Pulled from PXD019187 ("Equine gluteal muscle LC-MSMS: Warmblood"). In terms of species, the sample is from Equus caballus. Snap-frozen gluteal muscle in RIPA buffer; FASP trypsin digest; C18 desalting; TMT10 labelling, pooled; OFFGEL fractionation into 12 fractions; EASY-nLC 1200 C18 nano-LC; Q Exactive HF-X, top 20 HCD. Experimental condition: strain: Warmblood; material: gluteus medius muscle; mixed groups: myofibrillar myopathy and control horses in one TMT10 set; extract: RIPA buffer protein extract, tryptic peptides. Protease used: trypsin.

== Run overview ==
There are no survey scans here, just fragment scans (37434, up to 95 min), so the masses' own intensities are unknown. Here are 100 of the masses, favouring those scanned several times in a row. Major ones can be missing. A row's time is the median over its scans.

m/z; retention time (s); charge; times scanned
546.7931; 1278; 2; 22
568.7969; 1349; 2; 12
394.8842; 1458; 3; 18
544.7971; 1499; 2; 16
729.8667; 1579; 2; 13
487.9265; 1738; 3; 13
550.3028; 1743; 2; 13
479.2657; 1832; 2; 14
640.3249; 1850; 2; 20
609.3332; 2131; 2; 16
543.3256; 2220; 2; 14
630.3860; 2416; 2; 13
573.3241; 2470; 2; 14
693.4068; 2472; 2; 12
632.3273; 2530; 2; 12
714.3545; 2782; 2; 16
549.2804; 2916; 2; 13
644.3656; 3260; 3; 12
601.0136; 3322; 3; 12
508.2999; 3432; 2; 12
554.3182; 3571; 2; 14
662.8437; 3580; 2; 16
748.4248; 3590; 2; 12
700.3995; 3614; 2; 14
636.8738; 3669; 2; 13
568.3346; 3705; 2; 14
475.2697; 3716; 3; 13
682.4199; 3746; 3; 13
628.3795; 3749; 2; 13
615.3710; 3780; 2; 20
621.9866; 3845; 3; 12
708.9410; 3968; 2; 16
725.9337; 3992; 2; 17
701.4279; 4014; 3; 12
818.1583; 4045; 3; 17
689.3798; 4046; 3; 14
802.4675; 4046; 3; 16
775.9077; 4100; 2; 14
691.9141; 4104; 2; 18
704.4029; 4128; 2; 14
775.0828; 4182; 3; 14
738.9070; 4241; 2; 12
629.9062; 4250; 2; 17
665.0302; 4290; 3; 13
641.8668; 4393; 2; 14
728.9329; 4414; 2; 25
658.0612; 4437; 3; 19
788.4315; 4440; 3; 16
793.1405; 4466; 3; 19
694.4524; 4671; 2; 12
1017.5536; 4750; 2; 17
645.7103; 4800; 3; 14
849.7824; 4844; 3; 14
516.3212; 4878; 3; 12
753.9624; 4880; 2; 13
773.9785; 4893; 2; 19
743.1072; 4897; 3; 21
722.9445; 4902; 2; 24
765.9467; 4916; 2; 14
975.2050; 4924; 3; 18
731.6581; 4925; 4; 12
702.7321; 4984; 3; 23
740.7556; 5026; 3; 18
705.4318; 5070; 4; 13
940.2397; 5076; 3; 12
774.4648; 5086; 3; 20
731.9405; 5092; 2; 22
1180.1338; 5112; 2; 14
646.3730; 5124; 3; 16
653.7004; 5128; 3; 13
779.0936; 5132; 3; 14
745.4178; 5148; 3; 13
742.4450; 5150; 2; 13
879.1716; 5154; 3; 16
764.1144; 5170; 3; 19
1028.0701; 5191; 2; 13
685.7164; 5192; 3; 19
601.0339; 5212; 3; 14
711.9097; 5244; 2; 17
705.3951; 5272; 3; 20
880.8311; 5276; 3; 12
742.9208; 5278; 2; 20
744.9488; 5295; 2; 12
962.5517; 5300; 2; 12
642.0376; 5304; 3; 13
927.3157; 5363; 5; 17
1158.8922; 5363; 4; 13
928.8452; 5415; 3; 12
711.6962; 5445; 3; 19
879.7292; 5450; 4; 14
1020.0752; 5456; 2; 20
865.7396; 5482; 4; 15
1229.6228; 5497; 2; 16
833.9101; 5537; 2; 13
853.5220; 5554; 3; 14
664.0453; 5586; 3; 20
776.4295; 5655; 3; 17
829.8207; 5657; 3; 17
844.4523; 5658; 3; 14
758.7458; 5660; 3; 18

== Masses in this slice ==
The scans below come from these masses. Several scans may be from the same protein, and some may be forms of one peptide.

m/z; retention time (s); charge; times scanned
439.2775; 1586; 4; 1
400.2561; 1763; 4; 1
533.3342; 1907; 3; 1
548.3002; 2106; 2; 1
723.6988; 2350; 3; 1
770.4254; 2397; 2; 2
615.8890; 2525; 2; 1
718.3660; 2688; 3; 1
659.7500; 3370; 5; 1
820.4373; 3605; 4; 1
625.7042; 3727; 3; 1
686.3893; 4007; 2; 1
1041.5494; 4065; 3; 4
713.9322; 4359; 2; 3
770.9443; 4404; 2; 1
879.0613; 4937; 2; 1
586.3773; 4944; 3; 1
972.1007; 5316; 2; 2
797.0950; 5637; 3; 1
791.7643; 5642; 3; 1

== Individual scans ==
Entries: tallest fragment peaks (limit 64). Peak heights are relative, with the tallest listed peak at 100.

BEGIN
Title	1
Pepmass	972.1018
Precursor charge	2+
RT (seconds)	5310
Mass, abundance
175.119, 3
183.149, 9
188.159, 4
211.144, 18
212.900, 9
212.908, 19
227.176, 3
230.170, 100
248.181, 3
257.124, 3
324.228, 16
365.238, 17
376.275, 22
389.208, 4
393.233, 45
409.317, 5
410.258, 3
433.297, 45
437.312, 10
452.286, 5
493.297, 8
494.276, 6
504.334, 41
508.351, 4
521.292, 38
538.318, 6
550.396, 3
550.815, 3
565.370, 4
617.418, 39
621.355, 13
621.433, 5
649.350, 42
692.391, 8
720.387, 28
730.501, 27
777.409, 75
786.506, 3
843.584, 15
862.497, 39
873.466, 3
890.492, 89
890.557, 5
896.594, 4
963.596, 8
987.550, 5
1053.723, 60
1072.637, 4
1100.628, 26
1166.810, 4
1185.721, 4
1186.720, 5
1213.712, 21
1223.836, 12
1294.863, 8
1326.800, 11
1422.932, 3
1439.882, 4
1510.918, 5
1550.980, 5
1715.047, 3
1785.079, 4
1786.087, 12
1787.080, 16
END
Best hit: (+229.16)-YQQAGLPLIILAGK(+229.16) 99%
From: Cytoplasmic aconitate hydratase (ACO1, A0A9L0STE1)
Peak identities: 376.28 = y1; 433.30 = y2; 504.33 = y3; 617.42 = y4; 730.50 = y5; 843.58 = y6; 1053.72 = y8; 1166.81 = y9; 1223.84 = y10; 1294.86 = y11; 1422.93 = y12; 1550.98 = y13; 393.23 = b1; 521.29 = b2; 649.35 = b3; 720.39 = b4; 777.41 = b5; 890.49 = b6; 987.55 = b7; 1100.63 = b8; 1213.71 = b9; 1326.80 = b10; 1439.88 = b11; 1510.92 = b12; 873.47 = b6-17; 365.24 = a1; 493.30 = a2; 621.36 = a3; 692.39 = a4; 862.50 = a6; 1072.64 = a8; 1185.72 = a9; 963.60 = parent-17^2+; 183.15 = LP-28 internal; 211.14 = LP internal; 227.18 = LI internal; 257.12 = QQ internal; 324.23 = LPL internal; 437.31 = LPLI internal; 550.40 = PLIIL internal; 621.43 = PLIILA internal; 230.17 = cleaved tag; 1186.72 = a9 13C

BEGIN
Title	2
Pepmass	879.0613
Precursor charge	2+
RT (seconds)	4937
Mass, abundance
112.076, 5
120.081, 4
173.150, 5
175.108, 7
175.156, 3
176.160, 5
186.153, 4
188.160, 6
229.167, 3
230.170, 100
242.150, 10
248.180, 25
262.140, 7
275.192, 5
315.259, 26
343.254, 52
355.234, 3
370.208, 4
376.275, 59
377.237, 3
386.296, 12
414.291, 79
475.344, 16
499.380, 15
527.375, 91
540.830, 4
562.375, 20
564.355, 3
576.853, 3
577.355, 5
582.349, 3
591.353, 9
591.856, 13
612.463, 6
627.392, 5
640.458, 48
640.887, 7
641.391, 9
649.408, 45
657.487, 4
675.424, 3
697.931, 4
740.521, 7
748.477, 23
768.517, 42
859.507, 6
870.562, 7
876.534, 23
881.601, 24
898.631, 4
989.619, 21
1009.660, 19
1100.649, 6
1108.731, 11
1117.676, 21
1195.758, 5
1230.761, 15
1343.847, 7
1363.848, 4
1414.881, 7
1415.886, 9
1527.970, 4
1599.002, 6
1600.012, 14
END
Best hit: (+229.16)-LALIQLQVSSVK(+229.16) 99%
From: Omega-amidase NIT2 (NIT2, A0A9L0TJV1)
Peak identities: 376.28 = y1; 475.34 = y2; 562.38 = y3; 649.41 = y4; 748.48 = y5; 876.53 = y6; 989.62 = y7; 1117.68 = y8; 1230.76 = y9; 1343.85 = y10; 1414.88 = y11; 343.25 = b1; 414.29 = b2; 527.38 = b3; 640.46 = b4; 768.52 = b5; 881.60 = b6; 1009.66 = b7; 1108.73 = b8; 1195.76 = b9; 859.51 = y6-17; 1100.65 = y8-17; 1363.85 = b11-18; 315.26 = a1; 386.30 = a2; 499.38 = a3; 612.46 = a4; 740.52 = a5; 870.56 = parent-17^2+; 242.15 = IQ internal; 355.23 = LIQ internal; 370.21 = QLQ internal; 230.17 = cleaved tag; 1415.89 = y11 13C

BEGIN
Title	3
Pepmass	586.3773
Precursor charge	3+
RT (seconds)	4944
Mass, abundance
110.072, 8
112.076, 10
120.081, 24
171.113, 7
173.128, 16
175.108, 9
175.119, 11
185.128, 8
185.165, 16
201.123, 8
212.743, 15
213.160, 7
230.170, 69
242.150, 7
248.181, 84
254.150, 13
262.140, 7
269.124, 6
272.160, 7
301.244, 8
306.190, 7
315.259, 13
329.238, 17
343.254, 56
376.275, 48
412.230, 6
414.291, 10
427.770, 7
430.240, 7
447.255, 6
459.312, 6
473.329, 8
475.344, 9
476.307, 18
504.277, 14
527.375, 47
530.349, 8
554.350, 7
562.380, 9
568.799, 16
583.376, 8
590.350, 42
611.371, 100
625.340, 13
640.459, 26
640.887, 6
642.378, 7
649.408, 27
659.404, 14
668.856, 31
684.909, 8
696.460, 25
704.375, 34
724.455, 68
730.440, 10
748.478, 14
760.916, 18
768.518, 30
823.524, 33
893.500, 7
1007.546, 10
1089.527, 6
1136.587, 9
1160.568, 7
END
The same neutral mass as scan 2, at another charge and at about the same time. Shared peaks include that scan's b3, b4, b5, y1, y2, y3, y4 and y5.
Best hit: (+229.16)-LALIQLQVSSVK(+229.16) 99%
From: Omega-amidase NIT2 (NIT2, A0A9L0TJV1)
Peak identities: 376.28 = y1; 475.34 = y2; 562.38 = y3; 649.41 = y4; 748.48 = y5; 343.25 = b1; 414.29 = b2; 527.38 = b3; 640.46 = b4; 768.52 = b5; 315.26 = a1; 230.17 = cleaved tag

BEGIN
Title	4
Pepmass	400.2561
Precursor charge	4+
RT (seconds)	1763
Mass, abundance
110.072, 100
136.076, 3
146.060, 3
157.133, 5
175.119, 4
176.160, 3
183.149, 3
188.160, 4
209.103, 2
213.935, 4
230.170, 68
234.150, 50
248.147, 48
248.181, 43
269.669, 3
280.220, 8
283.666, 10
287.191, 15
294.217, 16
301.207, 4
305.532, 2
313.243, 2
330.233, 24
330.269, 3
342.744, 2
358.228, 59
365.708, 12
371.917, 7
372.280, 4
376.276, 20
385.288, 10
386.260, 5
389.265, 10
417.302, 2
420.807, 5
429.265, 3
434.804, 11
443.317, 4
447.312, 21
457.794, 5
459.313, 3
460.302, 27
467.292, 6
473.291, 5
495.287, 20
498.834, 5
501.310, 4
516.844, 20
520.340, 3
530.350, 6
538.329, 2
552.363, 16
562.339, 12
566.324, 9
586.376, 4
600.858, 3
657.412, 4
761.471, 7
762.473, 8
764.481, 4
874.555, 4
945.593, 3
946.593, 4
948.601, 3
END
Best hit: (+229.16)-GAHAIK(+229.16)DAK(+229.16) 99%
From: Phosphoglycerate mutase (PGAM2, A0A9L0SBP2)
Peak identities: 376.28 = y1; 447.31 = y2; 562.34 = y3; 460.30 = y4^2+; 516.84 = y5^2+; 552.36 = y6^2+; 287.19 = b1; 358.23 = b2; 495.29 = b3; 248.15 = b3^2+; 566.32 = b4; 283.67 = b4^2+; 330.23 = a2; 467.29 = a3; 538.33 = a4; 209.10 = AH internal; 473.29 = K(+229.16)D internal; 586.38 = IK(+229.16)D internal; 657.41 = AIK(+229.16)D internal; 110.07 = imm(H); 230.17 = cleaved tag

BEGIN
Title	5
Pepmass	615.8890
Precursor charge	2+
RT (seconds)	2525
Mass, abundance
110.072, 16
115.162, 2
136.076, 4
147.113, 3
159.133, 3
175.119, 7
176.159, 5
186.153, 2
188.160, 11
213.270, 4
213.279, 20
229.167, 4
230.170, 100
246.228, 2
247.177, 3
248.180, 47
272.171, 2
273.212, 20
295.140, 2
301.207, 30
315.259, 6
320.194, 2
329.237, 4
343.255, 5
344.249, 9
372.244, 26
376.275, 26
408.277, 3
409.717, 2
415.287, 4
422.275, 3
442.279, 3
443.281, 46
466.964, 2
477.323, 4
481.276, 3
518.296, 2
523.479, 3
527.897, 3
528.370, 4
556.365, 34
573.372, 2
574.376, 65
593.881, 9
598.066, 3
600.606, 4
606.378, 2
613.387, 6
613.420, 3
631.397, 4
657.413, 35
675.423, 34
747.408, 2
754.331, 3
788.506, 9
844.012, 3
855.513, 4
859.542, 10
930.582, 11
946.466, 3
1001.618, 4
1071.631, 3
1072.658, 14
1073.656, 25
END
Best hit: (+229.16)-AAAITPTK(+229.16) 99%
From: Synaptopodin (SYNPO, A0A3Q2HD71)
Peak identities: 376.28 = y1; 477.32 = y2; 574.38 = y3; 675.42 = y4; 788.51 = y5; 859.54 = y6; 930.58 = y7; 301.21 = b1; 372.24 = b2; 443.28 = b3; 556.37 = b4; 657.41 = b5; 855.51 = b7; 273.21 = a1; 344.25 = a2; 415.29 = a3; 528.37 = a4; 230.17 = cleaved tag

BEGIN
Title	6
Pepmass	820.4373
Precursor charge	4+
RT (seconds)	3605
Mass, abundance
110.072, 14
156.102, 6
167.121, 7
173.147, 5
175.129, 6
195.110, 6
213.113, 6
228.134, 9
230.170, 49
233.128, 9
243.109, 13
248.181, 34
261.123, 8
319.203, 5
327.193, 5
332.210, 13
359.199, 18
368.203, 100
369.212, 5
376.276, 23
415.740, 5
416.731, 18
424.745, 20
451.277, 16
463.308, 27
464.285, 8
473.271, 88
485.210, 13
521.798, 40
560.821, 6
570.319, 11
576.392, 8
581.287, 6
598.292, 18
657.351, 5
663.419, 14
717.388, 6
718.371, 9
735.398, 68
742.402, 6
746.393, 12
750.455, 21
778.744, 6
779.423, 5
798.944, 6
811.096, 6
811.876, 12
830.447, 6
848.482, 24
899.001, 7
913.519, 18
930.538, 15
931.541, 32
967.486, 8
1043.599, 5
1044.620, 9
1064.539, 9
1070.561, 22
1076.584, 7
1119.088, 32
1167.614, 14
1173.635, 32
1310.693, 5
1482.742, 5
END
Best hit: (+229.16)-RSFDIPPPPMDEK(+229.16)HPYYSSISK(+229.16) 99%
From: Phosphoglycerate mutase (PGAM2, A0A9L0SBP2)
Peak identities: 376.28 = y1; 463.31 = y2; 576.39 = y3; 663.42 = y4; 750.46 = y5; 913.52 = y6; 1076.58 = y7; 1173.64 = y8; 1310.69 = y9; 899.00 = y11^2+; 1070.56 = y14^2+; 1119.09 = y15^2+; 746.39 = y15^3+; 1167.61 = y16^2+; 778.74 = y16^3+; 811.10 = y17^3+; 735.40 = b4; 368.20 = b4^2+; 848.48 = b5; 424.75 = b5^2+; 473.27 = b6^2+; 521.80 = b7^2+; 570.32 = b8^2+; 717.39 = b4-18; 718.37 = b4-17; 359.20 = b4-18^2+; 415.74 = b5-18^2+; 167.12 = PP-28 internal; 195.11 = PP internal; 233.13 = PY-28 internal; 261.12 = PY internal; 967.49 = PMDEK(+229.16)H internal; 110.07 = imm(H); 230.17 = cleaved tag

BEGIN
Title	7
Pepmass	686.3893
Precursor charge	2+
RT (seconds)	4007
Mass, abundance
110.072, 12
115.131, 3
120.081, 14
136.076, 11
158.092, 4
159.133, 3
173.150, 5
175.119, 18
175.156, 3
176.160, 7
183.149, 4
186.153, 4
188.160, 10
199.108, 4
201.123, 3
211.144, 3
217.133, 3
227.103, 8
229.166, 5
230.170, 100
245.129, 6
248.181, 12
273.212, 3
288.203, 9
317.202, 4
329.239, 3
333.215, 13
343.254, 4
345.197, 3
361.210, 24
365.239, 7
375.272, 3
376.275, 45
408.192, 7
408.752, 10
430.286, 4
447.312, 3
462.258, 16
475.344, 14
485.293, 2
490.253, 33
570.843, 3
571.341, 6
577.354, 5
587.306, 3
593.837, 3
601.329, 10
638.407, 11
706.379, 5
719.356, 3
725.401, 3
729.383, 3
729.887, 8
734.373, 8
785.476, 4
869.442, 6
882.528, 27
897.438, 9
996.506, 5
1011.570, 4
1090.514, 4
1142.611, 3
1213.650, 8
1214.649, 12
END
Best hit: (+229.16)-MEPFYVK(+229.16) 99%
From: Serpin family G member 1 (SERPING1, F7CZW9)
Peak identities: 376.28 = y1; 475.34 = y2; 638.41 = y3; 785.48 = y4; 882.53 = y5; 1011.57 = y6; 361.21 = b1; 490.25 = b2; 587.31 = b3; 734.37 = b4; 897.44 = b5; 996.51 = b6; 333.22 = a1; 462.26 = a2; 706.38 = a4; 869.44 = a5; 408.19 = PFY internal; 120.08 = imm(F); 136.08 = imm(Y); 230.17 = cleaved tag

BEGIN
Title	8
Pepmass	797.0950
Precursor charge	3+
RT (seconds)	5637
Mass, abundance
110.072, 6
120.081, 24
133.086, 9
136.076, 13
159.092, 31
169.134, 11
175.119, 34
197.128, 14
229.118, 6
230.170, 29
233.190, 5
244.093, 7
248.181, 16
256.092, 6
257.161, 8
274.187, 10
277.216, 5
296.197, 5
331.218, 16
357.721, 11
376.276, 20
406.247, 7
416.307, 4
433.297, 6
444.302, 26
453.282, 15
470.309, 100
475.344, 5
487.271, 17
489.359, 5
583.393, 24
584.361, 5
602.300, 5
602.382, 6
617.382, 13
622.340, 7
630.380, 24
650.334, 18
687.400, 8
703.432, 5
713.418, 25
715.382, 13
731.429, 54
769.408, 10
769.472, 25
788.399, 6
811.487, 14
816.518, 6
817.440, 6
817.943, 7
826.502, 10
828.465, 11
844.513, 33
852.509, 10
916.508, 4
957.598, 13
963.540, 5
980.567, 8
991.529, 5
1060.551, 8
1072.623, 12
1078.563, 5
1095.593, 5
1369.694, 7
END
Best hit: (+229.16)-TLWTILDGTDQM(+15.99)WLPVVR 99%
From: Phosphoglycerate mutase (PGAM2, A0A9L0SBP2)
Peak identities: 175.12 = y1; 274.19 = y2; 470.31 = y4; 583.39 = y5; 769.47 = y6; 916.51 = y7; 331.22 = b1; 444.30 = b2; 630.38 = b3; 731.43 = b4; 844.51 = b5; 957.60 = b6; 1072.62 = b7; 257.16 = y2-17; 453.28 = y4-17; 852.51 = y7-64; 980.57 = y8-64; 1095.59 = y9-64; 650.33 = y11-18^2+; 713.42 = b4-18; 826.50 = b5-18; 416.31 = a2; 602.38 = a3; 703.43 = a4; 816.52 = a5; 169.13 = PV-28 internal; 197.13 = PV internal; 229.12 = LD internal; 244.09 = DQ internal; 296.20 = PVV internal; 159.09 = imm(W); 230.17 = cleaved tag

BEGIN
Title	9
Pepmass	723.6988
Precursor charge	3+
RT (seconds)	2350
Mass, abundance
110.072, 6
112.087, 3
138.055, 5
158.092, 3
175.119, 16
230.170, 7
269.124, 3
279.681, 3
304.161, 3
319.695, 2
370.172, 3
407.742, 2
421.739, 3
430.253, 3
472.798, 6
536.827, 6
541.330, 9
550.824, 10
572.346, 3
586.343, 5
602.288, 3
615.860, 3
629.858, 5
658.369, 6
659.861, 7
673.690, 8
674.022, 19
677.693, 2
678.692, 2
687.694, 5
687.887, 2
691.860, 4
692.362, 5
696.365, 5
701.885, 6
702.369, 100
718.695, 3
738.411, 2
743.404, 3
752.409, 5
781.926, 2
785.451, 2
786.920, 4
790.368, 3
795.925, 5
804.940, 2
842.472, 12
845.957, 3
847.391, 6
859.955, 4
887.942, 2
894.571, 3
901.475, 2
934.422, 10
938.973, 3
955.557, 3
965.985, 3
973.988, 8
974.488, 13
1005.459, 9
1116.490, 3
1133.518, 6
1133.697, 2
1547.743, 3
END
Best hit: (+229.16)-TARPFGIQASGSTSQM(+15.99)ER 99%
From: Synaptopodin (SYNPO, A0A3Q2HD71)
Peak identities: 175.12 = y1; 304.16 = y2; 279.68 = b3^2+; 430.25 = b6^2+; 550.82 = b8^2+; 586.34 = b9^2+; 629.86 = b10^2+; 658.37 = b11^2+; 701.89 = b12^2+; 752.41 = b13^2+; 795.93 = b14^2+; 859.96 = b15^2+; 158.09 = y1-17; 602.29 = y5-64; 790.37 = y7-64; 847.39 = y8-64; 934.42 = y9-64; 1005.46 = y10-64; 1133.52 = y11-64; 1547.74 = y15-64; 541.33 = b3-17; 319.70 = b4-17^2+; 785.45 = b5-17; 842.47 = b6-17; 421.74 = b6-17^2+; 955.56 = b7-17; 743.40 = b13-18^2+; 786.92 = b14-18^2+; 702.37 = parent-64^3+; 112.09 = imm(R-17); 230.17 = cleaved tag

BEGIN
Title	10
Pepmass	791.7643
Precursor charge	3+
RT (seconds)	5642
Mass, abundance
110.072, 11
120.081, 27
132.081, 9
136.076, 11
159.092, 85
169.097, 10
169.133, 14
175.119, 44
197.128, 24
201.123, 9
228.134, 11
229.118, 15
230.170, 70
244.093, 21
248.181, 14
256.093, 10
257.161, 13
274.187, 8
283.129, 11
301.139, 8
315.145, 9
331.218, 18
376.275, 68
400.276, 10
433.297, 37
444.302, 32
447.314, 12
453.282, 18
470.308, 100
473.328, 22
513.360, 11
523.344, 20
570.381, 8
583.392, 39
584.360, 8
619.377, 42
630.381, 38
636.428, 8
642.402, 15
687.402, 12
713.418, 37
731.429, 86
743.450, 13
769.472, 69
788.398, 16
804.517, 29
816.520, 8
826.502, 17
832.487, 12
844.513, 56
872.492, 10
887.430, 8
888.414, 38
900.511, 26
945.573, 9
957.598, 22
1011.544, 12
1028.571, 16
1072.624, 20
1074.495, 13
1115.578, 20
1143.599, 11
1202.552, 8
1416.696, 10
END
Relative to scan 8, the neutral mass is about 15.99 Da lighter. Shared peaks include that scan's b5, b6, b7, y1, y2, y4, y5 and y6. Shifted by that mass: scan 8's y7 to 900.51.
Best hit: (+229.16)-TLWTILDGTDQMWLPVVR 99%
From: Phosphoglycerate mutase (PGAM2, A0A9L0SBP2)
Peak identities: 175.12 = y1; 274.19 = y2; 470.31 = y4; 583.39 = y5; 769.47 = y6; 900.51 = y7; 1028.57 = y8; 1143.60 = y9; 1416.70 = y12; 331.22 = b1; 444.30 = b2; 630.38 = b3; 731.43 = b4; 844.51 = b5; 957.60 = b6; 1072.62 = b7; 257.16 = y2-17; 453.28 = y4-17; 1011.54 = y8-17; 713.42 = b4-18; 826.50 = b5-18; 816.52 = a5; 169.13 = PV-28 internal; 197.13 = PV internal; 201.12 = LD-28 internal; 229.12 = LD internal; 244.09 = DQ internal; 159.09 = imm(W); 230.17 = cleaved tag

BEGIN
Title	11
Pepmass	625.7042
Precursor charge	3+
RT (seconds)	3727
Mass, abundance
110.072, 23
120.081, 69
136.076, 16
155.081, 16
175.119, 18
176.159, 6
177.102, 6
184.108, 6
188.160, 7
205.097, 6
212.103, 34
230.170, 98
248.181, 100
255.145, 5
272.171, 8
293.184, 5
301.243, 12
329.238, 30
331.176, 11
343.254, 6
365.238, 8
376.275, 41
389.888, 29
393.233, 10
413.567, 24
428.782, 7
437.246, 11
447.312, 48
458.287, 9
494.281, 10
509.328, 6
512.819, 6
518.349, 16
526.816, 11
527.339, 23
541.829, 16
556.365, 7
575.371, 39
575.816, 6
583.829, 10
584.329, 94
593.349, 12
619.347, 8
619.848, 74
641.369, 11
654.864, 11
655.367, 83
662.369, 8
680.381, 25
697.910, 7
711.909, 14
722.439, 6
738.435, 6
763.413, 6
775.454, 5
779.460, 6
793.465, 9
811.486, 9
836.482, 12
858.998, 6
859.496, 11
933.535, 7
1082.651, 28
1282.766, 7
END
Best hit: (+229.16)-YTVSIPENLK(+229.16)PR 90%
From: Cytoplasmic aconitate hydratase (ACO1, A0A9L0STE1)
Peak identities: 175.12 = y1; 272.17 = y2; 428.78 = y5^2+; 1082.65 = y7; 541.83 = y7^2+; 1282.77 = y9; 393.23 = b1; 494.28 = b2; 593.35 = b3; 680.38 = b4; 793.47 = b5; 255.15 = y2-17; 662.37 = b4-18; 775.45 = b5-18; 365.24 = a1; 136.08 = imm(Y); 230.17 = cleaved tag

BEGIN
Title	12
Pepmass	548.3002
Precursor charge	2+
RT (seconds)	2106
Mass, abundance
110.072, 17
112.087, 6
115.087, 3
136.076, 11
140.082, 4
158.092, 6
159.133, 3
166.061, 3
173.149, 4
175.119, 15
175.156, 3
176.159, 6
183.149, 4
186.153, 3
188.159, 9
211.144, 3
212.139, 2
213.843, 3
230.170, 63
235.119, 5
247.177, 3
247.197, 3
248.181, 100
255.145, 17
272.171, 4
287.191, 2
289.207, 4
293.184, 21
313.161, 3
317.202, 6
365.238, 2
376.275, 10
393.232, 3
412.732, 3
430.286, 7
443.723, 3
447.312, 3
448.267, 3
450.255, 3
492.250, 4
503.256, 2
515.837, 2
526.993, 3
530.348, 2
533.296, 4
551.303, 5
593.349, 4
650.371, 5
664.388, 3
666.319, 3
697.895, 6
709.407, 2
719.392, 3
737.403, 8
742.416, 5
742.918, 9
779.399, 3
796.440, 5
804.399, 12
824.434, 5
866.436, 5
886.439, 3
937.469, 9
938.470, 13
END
Best hit: (+229.16)-SLYGSSPR 99%
From: Serpin family G member 1 (SERPING1, F7CZW9)
Peak identities: 175.12 = y1; 272.17 = y2; 503.26 = y5; 666.32 = y6; 779.40 = y7; 317.20 = b1; 430.29 = b2; 593.35 = b3; 650.37 = b4; 737.40 = b5; 824.43 = b6; 158.09 = y1-17; 255.15 = y2-17; 719.39 = b5-18; 289.21 = a1; 709.41 = a5; 796.44 = a6; 112.09 = imm(R-17); 136.08 = imm(Y); 230.17 = cleaved tag

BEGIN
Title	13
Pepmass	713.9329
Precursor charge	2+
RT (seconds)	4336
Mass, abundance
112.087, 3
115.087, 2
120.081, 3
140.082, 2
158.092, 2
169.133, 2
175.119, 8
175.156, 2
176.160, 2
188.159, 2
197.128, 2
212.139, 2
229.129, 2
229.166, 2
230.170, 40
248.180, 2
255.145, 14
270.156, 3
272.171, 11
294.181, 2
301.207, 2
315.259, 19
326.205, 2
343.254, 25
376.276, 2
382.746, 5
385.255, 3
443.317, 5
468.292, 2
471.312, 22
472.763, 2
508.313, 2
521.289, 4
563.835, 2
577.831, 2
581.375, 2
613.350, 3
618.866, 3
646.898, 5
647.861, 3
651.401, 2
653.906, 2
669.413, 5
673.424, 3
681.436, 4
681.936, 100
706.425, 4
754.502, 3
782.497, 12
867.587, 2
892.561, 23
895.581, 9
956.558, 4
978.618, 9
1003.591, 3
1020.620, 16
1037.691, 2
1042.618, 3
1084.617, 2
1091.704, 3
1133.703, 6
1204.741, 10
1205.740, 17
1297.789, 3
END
Best hit: (+229.16)-IQPTLLM(+15.99)IPR 99%
From: Serpin family G member 1 (SERPING1, F7CZW9)
Peak identities: 175.12 = y1; 272.17 = y2; 385.26 = y3; 956.56 = y8; 1084.62 = y9; 343.25 = b1; 471.31 = b2; 669.41 = b4; 782.50 = b5; 895.58 = b6; 1042.62 = b7; 158.09 = y1-17; 255.15 = y2-17; 468.29 = y4-64; 581.38 = y5-64; 892.56 = y8-64; 1020.62 = y9-64; 651.40 = b4-18; 978.62 = b7-64; 1091.70 = b8-64; 315.26 = a1; 443.32 = a2; 754.50 = a5; 867.59 = a6; 681.94 = parent-64^2+; 112.09 = imm(R-17); 230.17 = cleaved tag

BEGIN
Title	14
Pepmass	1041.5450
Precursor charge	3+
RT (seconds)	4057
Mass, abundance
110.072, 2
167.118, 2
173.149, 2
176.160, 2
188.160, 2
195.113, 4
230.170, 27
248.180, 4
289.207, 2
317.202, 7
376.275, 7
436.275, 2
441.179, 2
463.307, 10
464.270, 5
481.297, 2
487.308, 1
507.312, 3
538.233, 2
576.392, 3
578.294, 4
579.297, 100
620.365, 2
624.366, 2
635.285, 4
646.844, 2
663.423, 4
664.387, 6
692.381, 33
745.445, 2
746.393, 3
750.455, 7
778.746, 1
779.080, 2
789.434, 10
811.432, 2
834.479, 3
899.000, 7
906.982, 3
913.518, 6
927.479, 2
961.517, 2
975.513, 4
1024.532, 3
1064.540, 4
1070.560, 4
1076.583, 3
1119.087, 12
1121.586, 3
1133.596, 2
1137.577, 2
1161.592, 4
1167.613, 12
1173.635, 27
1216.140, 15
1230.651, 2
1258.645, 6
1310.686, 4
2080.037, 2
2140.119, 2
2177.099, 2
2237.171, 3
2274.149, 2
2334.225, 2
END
Against scan 6, the neutral mass is about 156.11 Da lighter. Shared peaks include scan 6's y6, y7, y8, y9, y11^2+, y14^2+, y15^2+ and y16^2+. Moved by the same mass: scan 6's b4 to 579.30 (b3 here), b5 to 692.38 (b4 here).
Best hit: (+229.16)-SFDIPPPPMDEK(+229.16)HPYYSSISK(+229.16) 99%
From: Phosphoglycerate mutase (PGAM2, A0A9L0SBP2)
Peak identities: 376.28 = y1; 463.31 = y2; 576.39 = y3; 663.42 = y4; 750.46 = y5; 913.52 = y6; 1076.58 = y7; 1173.64 = y8; 1310.69 = y9; 834.48 = y10^2+; 899.00 = y11^2+; 2140.12 = y14; 1070.56 = y14^2+; 2237.17 = y15; 1119.09 = y15^2+; 2334.23 = y16; 1167.61 = y16^2+; 1216.14 = y17^2+; 317.20 = b1; 464.27 = b2; 579.30 = b3; 692.38 = b4; 789.43 = b5; 906.98 = b12^2+; 975.51 = b13^2+; 646.84 = y9-18^2+; 289.21 = a1; 436.28 = a2; 664.39 = a4; 167.12 = PP-28 internal; 195.11 = PP internal; 441.18 = PPMD internal; 487.31 = EK(+229.16) internal; 538.23 = PPPMD internal; 624.37 = EK(+229.16)H internal; 635.29 = PPPPMD internal; 927.48 = PPMDEK(+229.16) internal; 110.07 = imm(H); 230.17 = cleaved tag

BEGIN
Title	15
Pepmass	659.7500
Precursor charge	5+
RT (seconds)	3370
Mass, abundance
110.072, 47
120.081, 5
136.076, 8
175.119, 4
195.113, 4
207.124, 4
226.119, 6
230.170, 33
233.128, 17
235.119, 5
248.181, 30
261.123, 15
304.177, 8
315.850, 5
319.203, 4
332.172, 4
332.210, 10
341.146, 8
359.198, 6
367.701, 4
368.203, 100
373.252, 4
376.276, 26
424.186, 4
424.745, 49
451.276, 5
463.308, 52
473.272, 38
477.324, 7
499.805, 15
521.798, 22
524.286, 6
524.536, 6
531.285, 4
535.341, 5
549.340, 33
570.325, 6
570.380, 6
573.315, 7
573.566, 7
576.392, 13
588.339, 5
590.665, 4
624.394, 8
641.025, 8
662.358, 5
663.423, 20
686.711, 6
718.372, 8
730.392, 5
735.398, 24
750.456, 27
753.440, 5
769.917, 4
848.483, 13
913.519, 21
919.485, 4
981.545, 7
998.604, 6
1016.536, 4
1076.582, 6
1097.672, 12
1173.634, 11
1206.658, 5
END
Compared with scan 6, this peptide measures about 15.99 Da heavier. The peaks in common include that scan's y1, y2, y3, y4, y5, y6, y7 and y8.
Best hit: (+229.16)-RSFDIPPPPM(+15.99)DEK(+229.16)HPYYSSISK(+229.16) 99%
From: Phosphoglycerate mutase (PGAM2, A0A9L0SBP2)
Peak identities: 376.28 = y1; 463.31 = y2; 576.39 = y3; 663.42 = y4; 750.46 = y5; 913.52 = y6; 1076.58 = y7; 1173.63 = y8; 735.40 = b4; 368.20 = b4^2+; 848.48 = b5; 424.75 = b5^2+; 473.27 = b6^2+; 521.80 = b7^2+; 570.33 = b8^2+; 662.36 = b13^3+; 718.37 = b4-17; 359.20 = b4-18^2+; 195.11 = PP internal; 207.12 = HP-28 internal; 233.13 = PY-28 internal; 235.12 = HP internal; 261.12 = PY internal; 424.19 = PYY internal; 110.07 = imm(H); 120.08 = imm(F); 136.08 = imm(Y); 230.17 = cleaved tag

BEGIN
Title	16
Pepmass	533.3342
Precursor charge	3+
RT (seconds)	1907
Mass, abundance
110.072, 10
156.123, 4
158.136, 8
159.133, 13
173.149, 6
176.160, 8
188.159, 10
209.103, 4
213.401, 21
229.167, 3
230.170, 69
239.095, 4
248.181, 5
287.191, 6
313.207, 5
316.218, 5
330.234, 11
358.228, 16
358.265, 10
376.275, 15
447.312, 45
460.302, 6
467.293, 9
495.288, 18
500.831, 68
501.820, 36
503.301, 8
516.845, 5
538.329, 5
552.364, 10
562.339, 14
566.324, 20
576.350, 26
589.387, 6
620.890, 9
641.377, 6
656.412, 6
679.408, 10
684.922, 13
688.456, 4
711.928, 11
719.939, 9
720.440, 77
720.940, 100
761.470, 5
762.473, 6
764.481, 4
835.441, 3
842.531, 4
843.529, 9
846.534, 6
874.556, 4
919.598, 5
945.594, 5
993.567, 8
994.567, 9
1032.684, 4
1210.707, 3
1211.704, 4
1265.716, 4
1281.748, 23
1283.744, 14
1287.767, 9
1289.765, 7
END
Same neutral mass as scan 4, at another charge, but 2 min later. Recurring here: scan 4's b3, b4, y1, y2, y3, y4^2+, y5^2+ and y6^2+.
Best hit: (+229.16)-GAHAIK(+229.16)DAK(+229.16) 99%
From: Phosphoglycerate mutase (PGAM2, A0A9L0SBP2)
Peak identities: 376.28 = y1; 447.31 = y2; 562.34 = y3; 919.60 = y4; 460.30 = y4^2+; 1032.68 = y5; 516.85 = y5^2+; 552.36 = y6^2+; 620.89 = y7^2+; 656.41 = y8^2+; 287.19 = b1; 358.23 = b2; 495.29 = b3; 566.32 = b4; 679.41 = b5; 576.35 = b7^2+; 358.27 = y1-18; 330.23 = a2; 467.29 = a3; 538.33 = a4; 110.07 = imm(H); 230.17 = cleaved tag

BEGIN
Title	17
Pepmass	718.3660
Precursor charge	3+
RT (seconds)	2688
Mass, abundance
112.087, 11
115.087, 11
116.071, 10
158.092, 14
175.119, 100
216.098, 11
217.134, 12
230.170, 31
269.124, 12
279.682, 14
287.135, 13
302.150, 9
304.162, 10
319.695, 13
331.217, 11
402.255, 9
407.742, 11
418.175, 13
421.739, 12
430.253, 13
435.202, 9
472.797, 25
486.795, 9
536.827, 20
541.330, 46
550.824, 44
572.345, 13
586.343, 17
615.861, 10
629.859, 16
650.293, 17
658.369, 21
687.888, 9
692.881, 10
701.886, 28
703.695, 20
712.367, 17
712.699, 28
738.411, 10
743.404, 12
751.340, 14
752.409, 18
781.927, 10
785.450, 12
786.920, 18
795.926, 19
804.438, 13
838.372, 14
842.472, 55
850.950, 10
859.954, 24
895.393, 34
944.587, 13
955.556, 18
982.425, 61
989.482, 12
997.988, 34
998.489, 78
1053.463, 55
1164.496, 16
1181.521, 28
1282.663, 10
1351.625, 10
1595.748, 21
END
Relative to scan 9, this peptide measures about 16.00 Da lighter. The peaks in common include that scan's b10^2+, b11^2+, b12^2+, b13^2+, b14^2+, b15^2+, y1 and y2.
Best hit: (+229.16)-TARPFGIQASGSTSQMER 99%
From: Synaptopodin (SYNPO, A0A3Q2HD71)
Peak identities: 175.12 = y1; 304.16 = y2; 435.20 = y3; 650.29 = y5; 751.34 = y6; 838.37 = y7; 895.39 = y8; 982.43 = y9; 1053.46 = y10; 1181.52 = y11; 1351.63 = y13; 1595.75 = y15; 331.22 = b1; 402.26 = b2; 279.68 = b3^2+; 430.25 = b6^2+; 486.80 = b7^2+; 550.82 = b8^2+; 586.34 = b9^2+; 629.86 = b10^2+; 658.37 = b11^2+; 701.89 = b12^2+; 752.41 = b13^2+; 795.93 = b14^2+; 859.95 = b15^2+; 158.09 = y1-17; 287.14 = y2-17; 418.18 = y3-17; 1164.50 = y11-17; 541.33 = b3-17; 319.70 = b4-17^2+; 785.45 = b5-17; 842.47 = b6-17; 421.74 = b6-17^2+; 955.56 = b7-17; 692.88 = b12-18^2+; 743.40 = b13-18^2+; 786.92 = b14-18^2+; 850.95 = b15-18^2+; 712.37 = parent-18^3+; 712.70 = parent-17^3+; 216.10 = SQ internal; 302.15 = PFG internal; 112.09 = imm(R-17); 230.17 = cleaved tag

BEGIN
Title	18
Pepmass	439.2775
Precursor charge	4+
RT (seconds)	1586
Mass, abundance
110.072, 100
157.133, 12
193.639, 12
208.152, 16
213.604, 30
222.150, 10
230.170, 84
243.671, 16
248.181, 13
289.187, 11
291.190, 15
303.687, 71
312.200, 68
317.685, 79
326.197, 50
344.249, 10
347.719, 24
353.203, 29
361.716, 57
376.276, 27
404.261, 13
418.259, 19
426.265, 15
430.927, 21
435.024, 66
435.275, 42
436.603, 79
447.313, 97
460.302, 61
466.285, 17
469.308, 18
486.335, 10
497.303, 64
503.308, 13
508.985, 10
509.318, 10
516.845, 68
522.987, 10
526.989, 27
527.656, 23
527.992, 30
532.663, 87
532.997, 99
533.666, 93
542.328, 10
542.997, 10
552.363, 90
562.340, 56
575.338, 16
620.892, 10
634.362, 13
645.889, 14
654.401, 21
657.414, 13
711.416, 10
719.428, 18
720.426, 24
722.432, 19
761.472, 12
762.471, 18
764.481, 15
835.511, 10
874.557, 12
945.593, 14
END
Relative to scan 4, this peptide measures about 156.09 Da heavier. Recurring here: scan 4's y1, y2, y3, y4^2+, y5^2+ and y6^2+. Shifted by that mass, divided by the ion's charge: scan 4's b3^2+ to 326.20 (b4^2+ here), b4^2+ to 361.72 (b5^2+ here).
Best hit: (+229.16)-RGAHAIK(+229.16)DAK(+229.16) 99%
From: Phosphoglycerate mutase (PGAM2, A0A9L0SBP2)
Peak identities: 376.28 = y1; 447.31 = y2; 562.34 = y3; 460.30 = y4^2+; 516.85 = y5^2+; 552.36 = y6^2+; 620.89 = y7^2+; 193.64 = b1^2+; 222.15 = b2^2+; 326.20 = b4^2+; 722.43 = b5; 361.72 = b5^2+; 835.51 = b6; 418.26 = b6^2+; 654.40 = b8^2+; 436.60 = b8^3+; 426.27 = b2-17; 497.30 = b3-17; 634.36 = b4-17; 317.69 = b4-17^2+; 353.20 = b5-17^2+; 645.89 = b8-17^2+; 486.34 = a3; 435.02 = parent-17^4+; 657.41 = AIK(+229.16)D internal; 110.07 = imm(H); 230.17 = cleaved tag; 435.28 = parent-17^4+ 13C

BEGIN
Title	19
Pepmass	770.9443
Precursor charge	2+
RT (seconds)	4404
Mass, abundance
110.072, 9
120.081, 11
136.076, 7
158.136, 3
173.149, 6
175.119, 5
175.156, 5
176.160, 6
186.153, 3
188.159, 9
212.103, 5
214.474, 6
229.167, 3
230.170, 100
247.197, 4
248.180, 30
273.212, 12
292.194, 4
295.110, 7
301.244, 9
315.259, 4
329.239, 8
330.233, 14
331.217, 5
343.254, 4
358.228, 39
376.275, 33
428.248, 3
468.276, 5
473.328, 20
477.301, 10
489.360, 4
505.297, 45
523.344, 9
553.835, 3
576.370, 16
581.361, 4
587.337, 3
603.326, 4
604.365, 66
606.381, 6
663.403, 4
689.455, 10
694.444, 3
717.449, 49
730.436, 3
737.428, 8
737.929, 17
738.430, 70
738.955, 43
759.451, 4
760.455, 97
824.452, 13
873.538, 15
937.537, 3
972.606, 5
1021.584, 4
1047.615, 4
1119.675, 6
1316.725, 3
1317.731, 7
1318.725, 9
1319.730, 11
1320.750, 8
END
Best hit: (+229.16)-QFVIPGM(+15.99)FK(+229.16) 99%
From: Cytoplasmic aconitate hydratase (ACO1, A0A9L0STE1)
Peak identities: 376.28 = y1; 523.34 = y2; 824.45 = y5; 937.54 = y6; 358.23 = b1; 505.30 = b2; 604.37 = b3; 717.45 = b4; 606.38 = y3-64; 663.40 = y4-64; 760.46 = y5-64; 873.54 = y6-64; 972.61 = y7-64; 1119.68 = y8-64; 587.34 = b3-17; 330.23 = a1; 477.30 = a2; 576.37 = a3; 689.46 = a4; 738.96 = parent-64^2+; 120.08 = imm(F); 230.17 = cleaved tag

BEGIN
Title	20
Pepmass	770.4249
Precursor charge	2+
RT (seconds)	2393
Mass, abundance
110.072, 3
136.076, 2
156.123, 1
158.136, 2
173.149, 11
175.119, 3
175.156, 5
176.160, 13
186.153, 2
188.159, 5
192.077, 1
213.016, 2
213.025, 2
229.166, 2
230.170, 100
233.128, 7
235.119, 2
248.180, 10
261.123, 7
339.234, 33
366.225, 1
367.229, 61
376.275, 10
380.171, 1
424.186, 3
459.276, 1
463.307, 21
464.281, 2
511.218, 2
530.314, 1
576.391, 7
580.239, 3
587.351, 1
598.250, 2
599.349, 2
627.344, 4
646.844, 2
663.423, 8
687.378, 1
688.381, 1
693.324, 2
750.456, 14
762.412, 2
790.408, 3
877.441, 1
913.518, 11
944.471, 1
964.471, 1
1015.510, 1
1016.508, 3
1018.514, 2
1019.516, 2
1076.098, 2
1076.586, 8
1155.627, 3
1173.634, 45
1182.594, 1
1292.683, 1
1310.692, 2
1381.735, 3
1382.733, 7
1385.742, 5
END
Relative to scan 14, this peptide measures about 1582.78 Da lighter. The peaks in common include scan 14's y1, y2, y3, y4, y5, y6, y7 and y8.
Best hit: (+229.16)-HPYYSSISK(+229.16) 99%
From: Phosphoglycerate mutase (PGAM2, A0A9L0SBP2)
Peak identities: 376.28 = y1; 463.31 = y2; 576.39 = y3; 663.42 = y4; 750.46 = y5; 913.52 = y6; 1076.59 = y7; 1173.63 = y8; 367.23 = b1; 464.28 = b2; 627.34 = b3; 790.41 = b4; 877.44 = b5; 964.47 = b6; 1155.63 = y8-18; 339.23 = a1; 599.35 = a3; 762.41 = a4; 233.13 = PY-28 internal; 261.12 = PY internal; 424.19 = PYY internal; 511.22 = PYYS internal; 598.25 = PYYSS internal; 110.07 = imm(H); 136.08 = imm(Y); 230.17 = cleaved tag

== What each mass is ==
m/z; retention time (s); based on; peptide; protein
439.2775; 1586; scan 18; (+229.16)-RGAHAIK(+229.16)DAK(+229.16); PGAM2
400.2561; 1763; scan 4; (+229.16)-GAHAIK(+229.16)DAK(+229.16); PGAM2
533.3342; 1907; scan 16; (+229.16)-GAHAIK(+229.16)DAK(+229.16); PGAM2
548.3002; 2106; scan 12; (+229.16)-SLYGSSPR; SERPING1
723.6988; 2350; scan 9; (+229.16)-TARPFGIQASGSTSQM(+15.99)ER; SYNPO
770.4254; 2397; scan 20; (+229.16)-HPYYSSISK(+229.16); PGAM2
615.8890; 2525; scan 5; (+229.16)-AAAITPTK(+229.16); SYNPO
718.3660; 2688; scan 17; (+229.16)-TARPFGIQASGSTSQMER; SYNPO
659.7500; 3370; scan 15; (+229.16)-RSFDIPPPPM(+15.99)DEK(+229.16)HPYYSSISK(+229.16); PGAM2
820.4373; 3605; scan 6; (+229.16)-RSFDIPPPPMDEK(+229.16)HPYYSSISK(+229.16); PGAM2
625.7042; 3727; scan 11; (+229.16)-YTVSIPENLK(+229.16)PR; ACO1
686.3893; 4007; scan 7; (+229.16)-MEPFYVK(+229.16); SERPING1
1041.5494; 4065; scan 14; (+229.16)-SFDIPPPPMDEK(+229.16)HPYYSSISK(+229.16); PGAM2
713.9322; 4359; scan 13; (+229.16)-IQPTLLM(+15.99)IPR; SERPING1
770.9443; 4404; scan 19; (+229.16)-QFVIPGM(+15.99)FK(+229.16); ACO1
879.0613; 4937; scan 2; (+229.16)-LALIQLQVSSVK(+229.16); NIT2
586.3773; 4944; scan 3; (+229.16)-LALIQLQVSSVK(+229.16); NIT2
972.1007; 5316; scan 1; (+229.16)-YQQAGLPLIILAGK(+229.16); ACO1
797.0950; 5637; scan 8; (+229.16)-TLWTILDGTDQM(+15.99)WLPVVR; PGAM2
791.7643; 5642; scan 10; (+229.16)-TLWTILDGTDQMWLPVVR; PGAM2

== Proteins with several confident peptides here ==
- Scans 1, 11 and 19: 3 peptides of Cytoplasmic aconitate hydratase (ACO1, A0A9L0STE1). These scans cover residues 719-727, 876-889 and 952-963 of its 1006 residues.
- Scans 4, 6, 8, 10, 14, 15, 16, 18 and 20: 6 peptides of Phosphoglycerate mutase (PGAM2, A0A9L0SBP2). These scans cover residues 40-49, 66-83 and 117-138 of its 253 residues.
- Scans 5, 9 and 17: 2 peptides of Synaptopodin (SYNPO, A0A3Q2HD71). These scans cover residues 456-463 and 482-499 of its 1156 residues.
- Scans 7, 12 and 13: 3 peptides of Serpin family G member 1 (SERPING1, F7CZW9). These scans cover residues 310-317, 378-384 and 459-468 of its 568 residues.